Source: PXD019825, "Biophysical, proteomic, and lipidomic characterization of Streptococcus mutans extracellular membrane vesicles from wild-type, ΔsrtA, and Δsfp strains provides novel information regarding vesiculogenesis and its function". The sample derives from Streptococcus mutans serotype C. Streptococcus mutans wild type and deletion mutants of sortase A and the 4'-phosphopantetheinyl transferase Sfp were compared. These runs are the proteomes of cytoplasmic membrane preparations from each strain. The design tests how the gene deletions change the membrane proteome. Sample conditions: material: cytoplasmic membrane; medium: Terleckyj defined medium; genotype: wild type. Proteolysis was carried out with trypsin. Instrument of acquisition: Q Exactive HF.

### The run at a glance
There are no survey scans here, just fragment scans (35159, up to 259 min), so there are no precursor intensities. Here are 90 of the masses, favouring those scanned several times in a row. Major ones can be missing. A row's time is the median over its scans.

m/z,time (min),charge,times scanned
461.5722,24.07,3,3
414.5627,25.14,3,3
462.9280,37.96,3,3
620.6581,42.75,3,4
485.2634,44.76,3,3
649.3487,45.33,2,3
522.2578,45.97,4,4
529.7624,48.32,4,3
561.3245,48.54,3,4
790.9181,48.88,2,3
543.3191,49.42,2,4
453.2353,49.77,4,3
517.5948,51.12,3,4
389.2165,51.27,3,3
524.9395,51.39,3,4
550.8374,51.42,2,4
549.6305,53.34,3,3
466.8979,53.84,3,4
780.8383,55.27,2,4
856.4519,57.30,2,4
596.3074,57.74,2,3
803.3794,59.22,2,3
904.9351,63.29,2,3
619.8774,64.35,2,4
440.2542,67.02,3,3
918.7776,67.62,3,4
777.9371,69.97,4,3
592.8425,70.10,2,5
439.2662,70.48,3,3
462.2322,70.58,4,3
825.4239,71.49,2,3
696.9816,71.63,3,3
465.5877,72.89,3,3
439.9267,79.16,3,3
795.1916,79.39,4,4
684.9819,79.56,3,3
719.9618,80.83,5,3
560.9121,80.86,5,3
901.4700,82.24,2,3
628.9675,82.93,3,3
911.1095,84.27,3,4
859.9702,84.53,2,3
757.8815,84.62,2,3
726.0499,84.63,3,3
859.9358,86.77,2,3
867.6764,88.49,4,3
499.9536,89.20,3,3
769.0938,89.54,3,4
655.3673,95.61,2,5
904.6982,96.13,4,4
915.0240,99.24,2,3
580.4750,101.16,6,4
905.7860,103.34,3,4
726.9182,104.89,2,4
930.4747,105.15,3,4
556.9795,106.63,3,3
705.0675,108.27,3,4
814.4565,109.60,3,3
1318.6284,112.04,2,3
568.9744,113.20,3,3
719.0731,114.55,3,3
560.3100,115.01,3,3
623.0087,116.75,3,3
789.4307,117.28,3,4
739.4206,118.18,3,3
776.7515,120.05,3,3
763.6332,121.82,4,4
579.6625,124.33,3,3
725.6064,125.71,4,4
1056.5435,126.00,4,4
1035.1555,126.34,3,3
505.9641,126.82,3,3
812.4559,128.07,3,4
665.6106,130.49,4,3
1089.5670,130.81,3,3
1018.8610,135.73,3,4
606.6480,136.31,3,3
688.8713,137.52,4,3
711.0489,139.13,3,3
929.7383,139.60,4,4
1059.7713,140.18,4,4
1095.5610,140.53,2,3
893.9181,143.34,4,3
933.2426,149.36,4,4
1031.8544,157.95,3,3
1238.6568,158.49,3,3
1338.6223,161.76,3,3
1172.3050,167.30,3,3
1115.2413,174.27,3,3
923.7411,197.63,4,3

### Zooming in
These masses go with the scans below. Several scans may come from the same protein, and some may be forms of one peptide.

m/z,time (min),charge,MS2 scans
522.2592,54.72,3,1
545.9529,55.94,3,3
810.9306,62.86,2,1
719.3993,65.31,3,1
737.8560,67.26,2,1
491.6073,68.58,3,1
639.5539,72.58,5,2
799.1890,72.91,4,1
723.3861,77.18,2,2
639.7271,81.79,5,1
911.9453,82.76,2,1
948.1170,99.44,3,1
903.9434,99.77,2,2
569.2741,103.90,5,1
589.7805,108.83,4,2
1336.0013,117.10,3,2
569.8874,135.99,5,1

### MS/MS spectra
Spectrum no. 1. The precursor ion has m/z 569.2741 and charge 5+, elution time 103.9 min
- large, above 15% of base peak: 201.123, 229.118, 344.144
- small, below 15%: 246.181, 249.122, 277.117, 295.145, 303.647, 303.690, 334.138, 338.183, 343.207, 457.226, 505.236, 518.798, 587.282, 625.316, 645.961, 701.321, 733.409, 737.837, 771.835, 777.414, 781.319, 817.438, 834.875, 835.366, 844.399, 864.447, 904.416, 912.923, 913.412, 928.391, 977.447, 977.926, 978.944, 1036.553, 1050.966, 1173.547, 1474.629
Marked peaks: 246.181: y(2) +VK | 733.409: y(6) | 864.447: y(7) +M | 1173.547: y(10) +HGD | 587.282: y(10) 2+ | 737.837: y(12) 2+ +WN(deam) | 834.875: y(14) 2+ +GH | 912.923: y(16) 2+ +GV | 977.447: y(17) 2+ +E | 1050.966: y(18) 2+ +F | 229.118: b(2) +DI | 344.144: b(3) +D | 457.226: b(4) +L | 904.416: y(16)-NH3 2+ | 625.316: b(6)-H2O | 201.123: a(2) | 249.122: int(FE-CO) | 277.117: int(FE) | 334.138: int(FEG)
Peptide call: DIDLVSVFEGVGHWN(deam)HGDMTKEEVK - 95%
From: Dihydroxy-acid dehydratase (ilvD, Q8DRT7)

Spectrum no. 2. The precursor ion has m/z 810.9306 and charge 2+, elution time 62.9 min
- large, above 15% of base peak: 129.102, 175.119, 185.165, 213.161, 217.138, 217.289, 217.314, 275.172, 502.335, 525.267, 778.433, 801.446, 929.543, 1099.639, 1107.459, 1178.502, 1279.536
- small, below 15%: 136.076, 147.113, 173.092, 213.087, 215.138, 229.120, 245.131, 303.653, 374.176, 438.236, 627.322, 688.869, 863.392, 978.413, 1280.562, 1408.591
Marked peaks: 175.119: y(1) +R | 502.335: y(4) +ILT | 801.446: y(7) +PSD | 929.543: y(8) +K | 1099.639: y(10) +GL | 245.131: b(2) +ML | 374.176: b(3) +E | 217.138: a(2) | 778.433: parent-CH4SO 2+
Peptide call: MLEM(ox)GLKPSDILTR picked at isotope +1 - 99%
From: Dihydroxy-acid dehydratase (ilvD, Q8DRT7)

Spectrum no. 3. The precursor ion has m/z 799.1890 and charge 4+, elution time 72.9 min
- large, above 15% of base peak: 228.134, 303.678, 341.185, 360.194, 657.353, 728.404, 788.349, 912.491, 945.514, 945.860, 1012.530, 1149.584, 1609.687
Marked peaks: 657.353: y(7) | 728.404: y(8) +A | 1012.530: y(11) +GNL | 1149.584: y(12) +H | 945.514: y(27) 3+ | 360.194: b(3) +VIM(ox) | 228.134: int(NL)
Peptide call: VIM(ox)PLENPKREDGPLIILHGNLAPDGAVAK - 60% / something else - 40%
From: Dihydroxy-acid dehydratase (ilvD, Q8DRT7), if the peptide is right

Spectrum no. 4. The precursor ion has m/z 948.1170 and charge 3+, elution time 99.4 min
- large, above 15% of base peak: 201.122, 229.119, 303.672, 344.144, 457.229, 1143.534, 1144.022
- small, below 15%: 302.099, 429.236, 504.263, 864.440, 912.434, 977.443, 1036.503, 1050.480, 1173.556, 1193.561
Same neutral mass as scan 1, at another charge, but 4 min earlier. The peaks in common include scan 1's b(2), b(3), b(4), y(7), y(10) and y(17) 2+.
Marked peaks: 504.263: y(4) | 864.440: y(7) +MTK | 1036.503: y(9) +GD | 1173.556: y(10) +H | 977.443: y(17) 2+ | 1144.022: y(20) 2+ +SVF | 1193.561: y(21) 2+ +V | 229.119: b(2) +DI | 344.144: b(3) +D | 457.229: b(4) +L | 201.122: a(2) | 429.236: a(4)
Peptide call: DIDLVSVFEGVGHWN(deam)HGDMTKEEVK - 50% / DIDLVSVFEGVGHWNHGDMTKEEVK picked at isotope +1 - 10% / something else - 40%
From: Dihydroxy-acid dehydratase (ilvD, Q8DRT7), if the peptide is right

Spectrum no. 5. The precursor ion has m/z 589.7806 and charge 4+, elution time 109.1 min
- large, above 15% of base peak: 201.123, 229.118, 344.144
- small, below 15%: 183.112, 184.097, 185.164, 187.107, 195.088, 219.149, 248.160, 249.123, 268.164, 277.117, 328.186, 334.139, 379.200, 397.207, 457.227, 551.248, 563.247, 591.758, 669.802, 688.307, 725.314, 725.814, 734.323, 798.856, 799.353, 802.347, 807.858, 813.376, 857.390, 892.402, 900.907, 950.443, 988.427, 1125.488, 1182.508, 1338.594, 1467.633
Relative to scan 1, the neutral mass is about 486.24 Da lighter. Shared peaks include scan 1's b(2), b(3) and b(4). Moved by the same mass, divided by the ion's charge: that scan's y(14) 2+ to 591.758 (y(10) 2+ here), y(16) 2+ to 669.802 (y(12) 2+ here), y(17) 2+ to 734.323 (y(13) 2+ here), y(18) 2+ to 807.858 (y(14) 2+ here).
Marked peaks: 248.160: y(2) +TK | 379.200: y(3) +M | 551.248: y(5) +GD | 688.307: y(6) +H | 802.347: y(7) +N | 988.427: y(8) +W | 1125.488: y(9) +H | 563.247: y(9) 2+ | 1182.508: y(10) +G | 591.758: y(10) 2+ | 1338.594: y(12) +GV | 669.802: y(12) 2+ | 1467.633: y(13) +E | 734.323: y(13) 2+ | 807.858: y(14) 2+ +F | 857.390: y(15) 2+ +V | 900.907: y(16) 2+ +S | 950.443: y(17) 2+ +V | 229.118: b(2) +DI | 344.144: b(3) +D | 457.227: b(4) +L | 725.314: y(13)-H2O 2+ | 725.814: y(13)-NH3 2+ | 798.856: y(14)-H2O 2+ | 892.402: y(16)-NH3 2+ | 201.123: a(2) | 187.107: int(VS) | 195.088: int(GH) | 249.123: int(FE-CO) | 277.117: int(FE) | 328.186: int(DLV) | 334.139: int(FEG) | 799.353: y(14)-H2O 2+ iso1
Peptide call: DIDLVSVFEGVGHWNHGDMTK - 99%
From: Dihydroxy-acid dehydratase (ilvD, Q8DRT7)

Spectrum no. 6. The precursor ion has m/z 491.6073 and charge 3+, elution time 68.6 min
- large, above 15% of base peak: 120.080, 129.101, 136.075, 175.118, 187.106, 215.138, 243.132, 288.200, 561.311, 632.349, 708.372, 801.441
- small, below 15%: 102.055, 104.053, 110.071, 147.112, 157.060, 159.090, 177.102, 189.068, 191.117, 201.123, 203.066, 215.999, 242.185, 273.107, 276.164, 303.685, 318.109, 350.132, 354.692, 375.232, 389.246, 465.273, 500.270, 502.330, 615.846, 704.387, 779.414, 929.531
Marked peaks: 175.118: y(1) +R | 276.164: y(2) +T | 389.246: y(3) +L | 502.330: y(4) +I | 704.387: y(6) +SD | 801.441: y(7) +P | 929.531: y(8) +K | 465.273: y(8) 2+ | 615.846: y(11) 2+ +MGL | 243.132: b(2) +LE | 215.138: a(2) | 318.109: int(EMG) | 102.055: E immonium | 104.053: M immonium
Peptide call: LEMGLKPSDILTR - 99%
From: Dihydroxy-acid dehydratase (ilvD, Q8DRT7)

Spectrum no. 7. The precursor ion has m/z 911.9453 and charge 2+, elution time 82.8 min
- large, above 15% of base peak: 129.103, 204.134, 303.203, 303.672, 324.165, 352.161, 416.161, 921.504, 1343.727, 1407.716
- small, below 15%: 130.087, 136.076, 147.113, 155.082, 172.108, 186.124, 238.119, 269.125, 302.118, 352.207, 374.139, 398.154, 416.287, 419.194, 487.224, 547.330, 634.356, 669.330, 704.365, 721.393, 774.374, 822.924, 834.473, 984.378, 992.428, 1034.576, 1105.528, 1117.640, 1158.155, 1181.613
Marked peaks: 147.113: y(1) +K | 204.134: y(2) +G | 303.203: y(3) +V | 416.287: y(4) +I | 547.330: y(5) +M | 634.356: y(6) +S | 721.393: y(7) +S | 834.473: y(8) +L | 921.504: y(9) +S | 1034.576: y(10) +L | 1181.613: y(11) +M(ox) | 1407.716: y(13) +PE | 704.365: y(13) 2+ | 269.125: b(4) | 416.161: b(5) +M(ox) | 129.103: y(1)-H2O | 130.087: y(1)-NH3 | 186.124: y(2)-H2O | 1343.727: y(13)-CH4SO | 352.161: b(5)-CH4SO | 398.154: b(5)-H2O | 155.082: int(GP) | 302.118: int(PGM(ox)) | 374.139: int(M(ox)PE) | 419.194: int(LSSM) | 487.224: int(PEM(ox)L)
Peptide call: GGPGM(ox)PEM(ox)LSLSSMIVGK - 99%
From: Dihydroxy-acid dehydratase (ilvD, Q8DRT7)

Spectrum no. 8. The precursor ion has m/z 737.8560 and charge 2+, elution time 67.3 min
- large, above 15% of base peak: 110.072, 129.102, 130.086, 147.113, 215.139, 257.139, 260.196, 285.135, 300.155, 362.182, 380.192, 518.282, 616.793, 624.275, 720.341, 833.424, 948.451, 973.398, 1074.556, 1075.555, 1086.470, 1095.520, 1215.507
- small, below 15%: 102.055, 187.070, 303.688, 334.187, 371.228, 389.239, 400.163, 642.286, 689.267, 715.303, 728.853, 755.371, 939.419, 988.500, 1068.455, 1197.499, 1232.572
Marked peaks: 147.113: y(1) +K | 260.196: y(2) +L | 389.239: y(3) +E | 518.282: y(4) +E | 720.341: y(6) +SD | 833.424: y(7) +I | 948.451: y(8) +D | 1095.520: y(9) +F | 1232.572: y(10) +H | 616.793: y(10) 2+ | 380.192: b(3) +ELH | 642.286: b(5) +FD | 755.371: b(6) +I | 1086.470: b(9) +SDE | 1215.507: b(10) +E | 129.102: y(1)-H2O | 130.086: y(1)-NH3 | 371.228: y(3)-H2O | 362.182: b(3)-H2O | 624.275: b(5)-H2O | 939.419: b(8)-H2O | 1068.455: b(9)-H2O | 1197.499: b(10)-H2O | 102.055: a(1) | 215.139: a(2) | 728.853: parent-H2O 2+ | 257.139: int(HF-CO) | 285.135: int(HF) | 400.163: int(HFD) | 110.072: H immonium
Peptide call: ELHFDISDEELK - 99%
From: Dihydroxy-acid dehydratase (ilvD, Q8DRT7)

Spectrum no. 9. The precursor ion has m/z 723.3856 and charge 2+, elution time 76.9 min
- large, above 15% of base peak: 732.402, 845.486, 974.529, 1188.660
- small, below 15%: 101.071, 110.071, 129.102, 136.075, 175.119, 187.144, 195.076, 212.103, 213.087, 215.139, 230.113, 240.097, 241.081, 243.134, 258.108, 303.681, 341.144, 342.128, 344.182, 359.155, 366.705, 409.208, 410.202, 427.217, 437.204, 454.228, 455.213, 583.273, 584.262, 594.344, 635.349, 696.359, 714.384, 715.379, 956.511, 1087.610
Marked peaks: 175.119: y(1) +R | 635.349: y(5) | 732.402: y(6) +P | 366.705: y(6) 2+ | 845.486: y(7) +L | 974.529: y(8) +E | 1087.610: y(9) +I | 1188.660: y(10) +T | 258.108: b(2) +QE | 359.155: b(3) +T | 715.379: y(6)-NH3 | 956.511: y(8)-H2O | 240.097: b(2)-H2O | 241.081: b(2)-NH3 | 341.144: b(3)-H2O | 342.128: b(3)-NH3 | 454.228: b(4)-H2O | 455.213: b(4)-NH3 | 583.273: b(5)-H2O | 696.359: b(6)-H2O | 101.071: a(1) | 230.113: a(2) | 714.384: parent-H2O 2+ | 187.144: int(TI-CO) | 215.139: int(TI) | 243.134: int(IE) | 344.182: int(ETI) | 136.075: Y immonium
Peptide call: QETIELPPLYSR - 99%
From: Dihydroxy-acid dehydratase (ilvD, Q8DRT7)

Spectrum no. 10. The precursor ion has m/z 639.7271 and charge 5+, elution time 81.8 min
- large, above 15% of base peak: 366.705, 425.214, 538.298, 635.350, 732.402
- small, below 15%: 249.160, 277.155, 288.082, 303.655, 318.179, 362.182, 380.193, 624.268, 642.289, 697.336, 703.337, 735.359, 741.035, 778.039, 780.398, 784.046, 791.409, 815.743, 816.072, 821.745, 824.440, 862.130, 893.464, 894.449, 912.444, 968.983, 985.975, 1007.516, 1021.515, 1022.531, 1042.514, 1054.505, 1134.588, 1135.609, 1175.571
Compared with scan 9, this peptide measures about 1748.84 Da heavier. The peaks in common include scan 9's y(5), y(6) and y(6) 2+.
Marked peaks: 425.214: y(3) +YSR | 538.298: y(4) +L | 635.350: y(5) +P | 318.179: y(5) 2+ | 732.402: y(6) +P | 366.705: y(6) 2+ | 1022.531: y(25) 3+ | 380.193: b(3) +ELH | 642.289: b(5) +FD | 1054.505: b(17) 2+ | 703.337: b(17) 3+ | 741.035: b(18) 3+ +I | 1175.571: b(19) 2+ +E | 784.046: b(19) 3+ | 821.745: b(20) 3+ +L | 362.182: b(3)-H2O | 249.160: int(LY-CO) | 277.155: int(LY)
Peptide call: ELHFDISDEELKHRQETIELPPLYSR - 90%
From: Dihydroxy-acid dehydratase (ilvD, Q8DRT7)

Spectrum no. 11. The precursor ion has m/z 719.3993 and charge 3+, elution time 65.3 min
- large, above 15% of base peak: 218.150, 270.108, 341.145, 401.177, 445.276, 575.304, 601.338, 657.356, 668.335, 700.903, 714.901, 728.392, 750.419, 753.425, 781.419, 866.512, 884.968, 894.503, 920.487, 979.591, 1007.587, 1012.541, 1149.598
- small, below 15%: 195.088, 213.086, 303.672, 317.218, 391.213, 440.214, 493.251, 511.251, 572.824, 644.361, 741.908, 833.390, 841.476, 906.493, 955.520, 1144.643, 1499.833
Marked peaks: 218.150: y(2) +AK | 317.218: y(3) +V | 445.276: y(5) +GA | 657.356: y(7) +PD | 728.392: y(8) +A | 841.476: y(9) +L | 955.520: y(10) +N | 1012.541: y(11) +G | 1149.598: y(12) +H | 575.304: y(12) 2+ | 401.177: b(3) +RED | 668.335: b(6) +GPL | 781.419: b(7) +I | 391.213: b(7) 2+ | 894.503: b(8) +I | 1007.587: b(9) +L | 1144.643: b(10) +H | 572.824: b(10) 2+ | 601.338: b(11) 2+ +G | 714.901: b(13) 2+ +NL | 1499.833: b(14) +A | 750.419: b(14) 2+ | 884.968: b(17) 2+ +PDG | 920.487: b(18) 2+ +A | 741.908: b(14)-NH3 2+ | 753.425: a(7) | 866.512: a(8) | 979.591: a(9) | 195.088: int(HG) | 213.086: int(PD) | 270.108: int(DGP) | 341.145: int(APDG) | 440.214: int(PDGAV) | 511.251: int(PDGAVA)
Peptide call: REDGPLIILHGNLAPDGAVAK - 99%
From: Dihydroxy-acid dehydratase (ilvD, Q8DRT7)

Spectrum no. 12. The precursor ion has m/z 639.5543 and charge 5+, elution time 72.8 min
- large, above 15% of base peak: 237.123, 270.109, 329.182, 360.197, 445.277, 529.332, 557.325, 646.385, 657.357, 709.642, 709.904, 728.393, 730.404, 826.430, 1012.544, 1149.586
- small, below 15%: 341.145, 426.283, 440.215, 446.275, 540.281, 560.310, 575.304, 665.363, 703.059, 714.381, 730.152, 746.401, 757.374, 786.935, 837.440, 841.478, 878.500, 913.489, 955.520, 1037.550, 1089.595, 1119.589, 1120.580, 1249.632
Relative to scan 11, this peptide measures about 1037.56 Da heavier. The peaks in common include scan 11's y(5), y(7), y(8), y(9), y(10), y(11) and y(12) 2+.
Marked peaks: 445.277: y(5) | 560.310: y(6) +D | 657.357: y(7) +P | 329.182: y(7) 2+ | 728.393: y(8) +A | 841.478: y(9) +L | 955.520: y(10) +N | 1012.544: y(11) +G | 575.304: y(12) 2+ +H | 360.197: b(3) +VIM(ox) | 270.109: int(DGP) | 341.145: int(ENP) | 440.215: int(PDGAV)
Peptide call: VIM(ox)PLENPKREDGPLIILHGNLAPDGAVAK - 90%
From: Dihydroxy-acid dehydratase (ilvD, Q8DRT7)

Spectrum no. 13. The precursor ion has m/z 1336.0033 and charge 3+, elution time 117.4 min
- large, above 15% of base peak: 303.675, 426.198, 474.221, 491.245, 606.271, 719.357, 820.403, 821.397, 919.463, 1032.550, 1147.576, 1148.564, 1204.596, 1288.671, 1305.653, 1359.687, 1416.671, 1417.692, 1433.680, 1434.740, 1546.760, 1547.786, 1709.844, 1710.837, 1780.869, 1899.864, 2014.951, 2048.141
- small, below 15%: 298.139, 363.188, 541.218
Marked peaks: 363.188: y(3) +DTK | 491.245: y(4) +Q | 606.271: y(5) +D | 719.357: y(6) +I | 820.403: y(7) +T | 919.463: y(8) +V | 1032.550: y(9) +I | 1147.576: y(10) +D | 1204.596: y(11) +G | 1305.653: y(12) +T | 1709.844: y(15) +YLQ | 1780.869: y(16) +A | 1288.671: b(13) | 1359.687: b(14) +A | 474.221: y(4)-NH3 | 1416.671: y(13)-NH3 | 298.139: int(APE) | 426.198: int(PEAQ) | 1710.837: y(15) iso1
Peptide call: FSGGTYGLVVGHIAPEAQDGGPIAYLQTGDIVTIDQDTK picked at isotope +2 - 65% / FSGGTYGLVVGHIAPEAQ(deam)DGGPIAYLQTGDIVTIDQDTK picked at isotope +1 - 20% / something else - 15%
From: Dihydroxy-acid dehydratase (ilvD, Q8DRT7)

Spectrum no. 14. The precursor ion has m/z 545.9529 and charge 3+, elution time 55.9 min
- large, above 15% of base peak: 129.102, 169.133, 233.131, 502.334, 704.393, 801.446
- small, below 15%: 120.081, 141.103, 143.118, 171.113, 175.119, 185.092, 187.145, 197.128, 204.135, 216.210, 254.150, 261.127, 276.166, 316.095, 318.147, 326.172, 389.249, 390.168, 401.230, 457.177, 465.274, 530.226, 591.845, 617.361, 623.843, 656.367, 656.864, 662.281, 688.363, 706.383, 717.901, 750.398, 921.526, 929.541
Compared with scan 6, the neutral mass is about 163.04 Da heavier. Recurring here: scan 6's y(1), y(2), y(3), y(4), y(6), y(7), y(8) and y(8) 2+.
Marked peaks: 175.119: y(1) +R | 276.166: y(2) +T | 389.249: y(3) +L | 502.334: y(4) +I | 617.361: y(5) +D | 704.393: y(6) +S | 801.446: y(7) +P | 401.230: y(7) 2+ | 929.541: y(8) +K | 465.274: y(8) 2+ | 623.843: y(11) 2+ +M(ox)GL | 688.363: y(12) 2+ +E | 261.127: b(2) +M(ox)L | 390.168: b(3) +E | 591.845: y(11)-CH4SO 2+ | 656.367: y(12)-CH4SO 2+ | 197.128: b(2)-CH4SO | 326.172: b(3)-CH4SO | 530.226: b(5)-CH4SO | 233.131: a(2) | 143.118: int(GL-CO) | 171.113: int(GL) | 185.092: int(PS) | 318.147: int(M(ox)GL)
Peptide call: M(ox)LEM(ox)GLKPSDILTR - 99%
From: Dihydroxy-acid dehydratase (ilvD, Q8DRT7)

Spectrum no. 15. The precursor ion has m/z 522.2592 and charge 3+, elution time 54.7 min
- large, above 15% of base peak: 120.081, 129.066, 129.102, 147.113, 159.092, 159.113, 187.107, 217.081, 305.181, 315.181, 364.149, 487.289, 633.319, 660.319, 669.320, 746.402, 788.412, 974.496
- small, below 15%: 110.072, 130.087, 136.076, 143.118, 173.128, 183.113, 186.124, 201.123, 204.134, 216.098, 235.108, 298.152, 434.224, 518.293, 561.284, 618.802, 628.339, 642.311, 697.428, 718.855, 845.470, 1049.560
Marked peaks: 147.113: y(1) +K | 204.134: y(2) +G | 305.181: y(3) +T | 434.224: y(4) +E | 660.319: y(6) +PE | 788.412: y(7) +K | 974.496: y(8) +W | 561.284: y(9) 2+ +F | 618.802: y(10) 2+ +D | 669.320: y(11) 2+ +T | 718.855: y(12) 2+ +V | 129.066: b(2) +GA | 129.102: y(1)-H2O | 130.087: y(1)-NH3 | 186.124: y(2)-H2O | 187.107: y(2)-NH3 | 642.311: y(6)-H2O | 173.128: int(VT-CO) | 183.113: int(VT-H2O) | 201.123: int(VT) | 217.081: int(TD) | 315.181: int(WK) | 364.149: int(TDF) | 120.081: F immonium | 159.092: W immonium
Peptide call: GAVTDFWKPEETGK - 99%
From: Dihydroxy-acid dehydratase (ilvD, Q8DRT7)

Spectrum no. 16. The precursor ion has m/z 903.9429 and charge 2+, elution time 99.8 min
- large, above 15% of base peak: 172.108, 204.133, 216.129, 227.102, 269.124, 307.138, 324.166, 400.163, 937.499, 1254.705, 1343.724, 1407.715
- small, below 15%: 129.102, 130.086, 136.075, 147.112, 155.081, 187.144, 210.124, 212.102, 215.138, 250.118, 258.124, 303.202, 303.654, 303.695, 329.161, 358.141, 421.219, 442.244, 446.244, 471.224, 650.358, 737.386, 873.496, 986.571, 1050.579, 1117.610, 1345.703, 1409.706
Against scan 7, the neutral mass is about 16.00 Da lighter. Recurring here: scan 7's b(4), y(1), y(2), y(3) and y(13). Moved by the same mass: scan 7's b(5) to 400.163.
Marked peaks: 147.112: y(1) +K | 204.133: y(2) +G | 303.202: y(3) +V | 650.358: y(6) +SM(ox)I | 737.386: y(7) +S | 937.499: y(9) +SL | 1050.579: y(10) +L | 1407.715: y(13) +PEM | 212.102: b(3) +GGP | 269.124: b(4) +G | 400.163: b(5) +M | 129.102: y(1)-H2O | 130.086: y(1)-NH3 | 873.496: y(9)-CH4SO | 1343.724: y(13)-CH4SO | 358.141: int(MPE) | 471.224: int(PEML)
Peptide call: GGPGMPEMLSLSSM(ox)IVGK - 99%
From: Dihydroxy-acid dehydratase (ilvD, Q8DRT7)

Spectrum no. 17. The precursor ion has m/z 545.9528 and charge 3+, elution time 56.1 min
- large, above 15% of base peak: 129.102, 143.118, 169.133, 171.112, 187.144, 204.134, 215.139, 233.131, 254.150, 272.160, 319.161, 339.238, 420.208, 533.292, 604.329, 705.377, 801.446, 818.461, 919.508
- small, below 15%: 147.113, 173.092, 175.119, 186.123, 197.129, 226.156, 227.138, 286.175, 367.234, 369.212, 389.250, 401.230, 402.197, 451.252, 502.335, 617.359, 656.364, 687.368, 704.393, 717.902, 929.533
Same precursor as scan 14 and at about the same time. Shared peaks include scan 14's y(1), y(3), y(4), y(5), y(6), y(7), y(7) 2+ and y(8).
Marked peaks: 175.119: y(1) +R | 389.250: y(3) +LT | 502.335: y(4) +I | 617.359: y(5) +D | 704.393: y(6) +S | 801.446: y(7) +P | 401.230: y(7) 2+ | 929.533: y(8) +K | 186.123: y(3)-H2O 2+ | 687.368: y(6)-NH3 | 197.129: b(2)-CH4SO | 233.131: a(2)
Peptide call: M(ox)LEM(ox)GLKPSDILTR - 99%
From: Dihydroxy-acid dehydratase (ilvD, Q8DRT7)
Further peaks fit a co-eluting peptide: GLTITAITDGK, 2+, precursor 545.31. Ions: 147.113: y(1) | 171.112: b(2) | 204.134: y(2) | 272.160: b(3) | 319.161: y(3) | 420.208: y(4) | 533.292: y(5) | 604.329: y(6) | 705.377: y(7) | 818.461: y(8) | 919.508: y(9)

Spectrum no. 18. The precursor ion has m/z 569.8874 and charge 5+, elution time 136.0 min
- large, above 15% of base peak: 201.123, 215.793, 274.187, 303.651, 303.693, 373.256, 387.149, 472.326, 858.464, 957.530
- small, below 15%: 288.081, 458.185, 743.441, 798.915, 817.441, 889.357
Marked peaks: 274.187: y(2) +VR | 373.256: y(3) +V | 472.326: y(4) +V | 743.441: y(7) +GDV | 858.464: y(8) +D | 957.530: y(9) +V | 889.357: b(8)-NH3 | 288.081: int(DGD) | 387.149: int(VDGD) | 458.185: int(LNDD)
Peptide call: VFNSEEEAIEAVLNDDIVDGDVVVVR - 60% / something else - 40%
From: Dihydroxy-acid dehydratase (ilvD, Q8DRT7), if the peptide is right

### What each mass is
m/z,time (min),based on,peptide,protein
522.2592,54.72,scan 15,GAVTDFWKPEETGK,ilvD
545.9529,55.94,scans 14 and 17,M(ox)LEM(ox)GLKPSDILTR,ilvD
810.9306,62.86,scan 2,MLEM(ox)GLKPSDILTR picked at isotope +1,ilvD
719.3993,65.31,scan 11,REDGPLIILHGNLAPDGAVAK,ilvD
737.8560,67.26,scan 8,ELHFDISDEELK,ilvD
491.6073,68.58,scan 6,LEMGLKPSDILTR,ilvD
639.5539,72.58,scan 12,VIM(ox)PLENPKREDGPLIILHGNLAPDGAVAK,ilvD
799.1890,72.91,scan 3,VIM(ox)PLENPKREDGPLIILHGNLAPDGAVAK (uncertain),"ilvD, if the peptide is right"
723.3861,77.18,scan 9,QETIELPPLYSR,ilvD
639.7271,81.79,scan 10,ELHFDISDEELKHRQETIELPPLYSR,ilvD
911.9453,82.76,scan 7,GGPGM(ox)PEM(ox)LSLSSMIVGK,ilvD
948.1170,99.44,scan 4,DIDLVSVFEGVGHWN(deam)HGDMTKEEVK (uncertain),"ilvD, if the peptide is right"
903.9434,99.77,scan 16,GGPGMPEMLSLSSM(ox)IVGK,ilvD
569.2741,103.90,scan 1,DIDLVSVFEGVGHWN(deam)HGDMTKEEVK,ilvD
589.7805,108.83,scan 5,DIDLVSVFEGVGHWNHGDMTK,ilvD
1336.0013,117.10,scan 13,FSGGTYGLVVGHIAPEAQDGGPIAYLQTGDIVTIDQDTK picked at isotope +2 (uncertain),ilvD
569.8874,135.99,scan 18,VFNSEEEAIEAVLNDDIVDGDVVVVR (uncertain),"ilvD, if the peptide is right"

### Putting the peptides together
- Scans 1, 2, 5, 6, 7, 8, 9, 10, 11, 12, 13, 14, 15, 16 and 17: 12 peptides of Dihydroxy-acid dehydratase (ilvD, Q8DRT7). These scans cover residues 164-188, 248-261, 371-400, 446-463, 477-541 and 557-570 of its 571 residues. Scans 3, 4 and 18 may belong here too.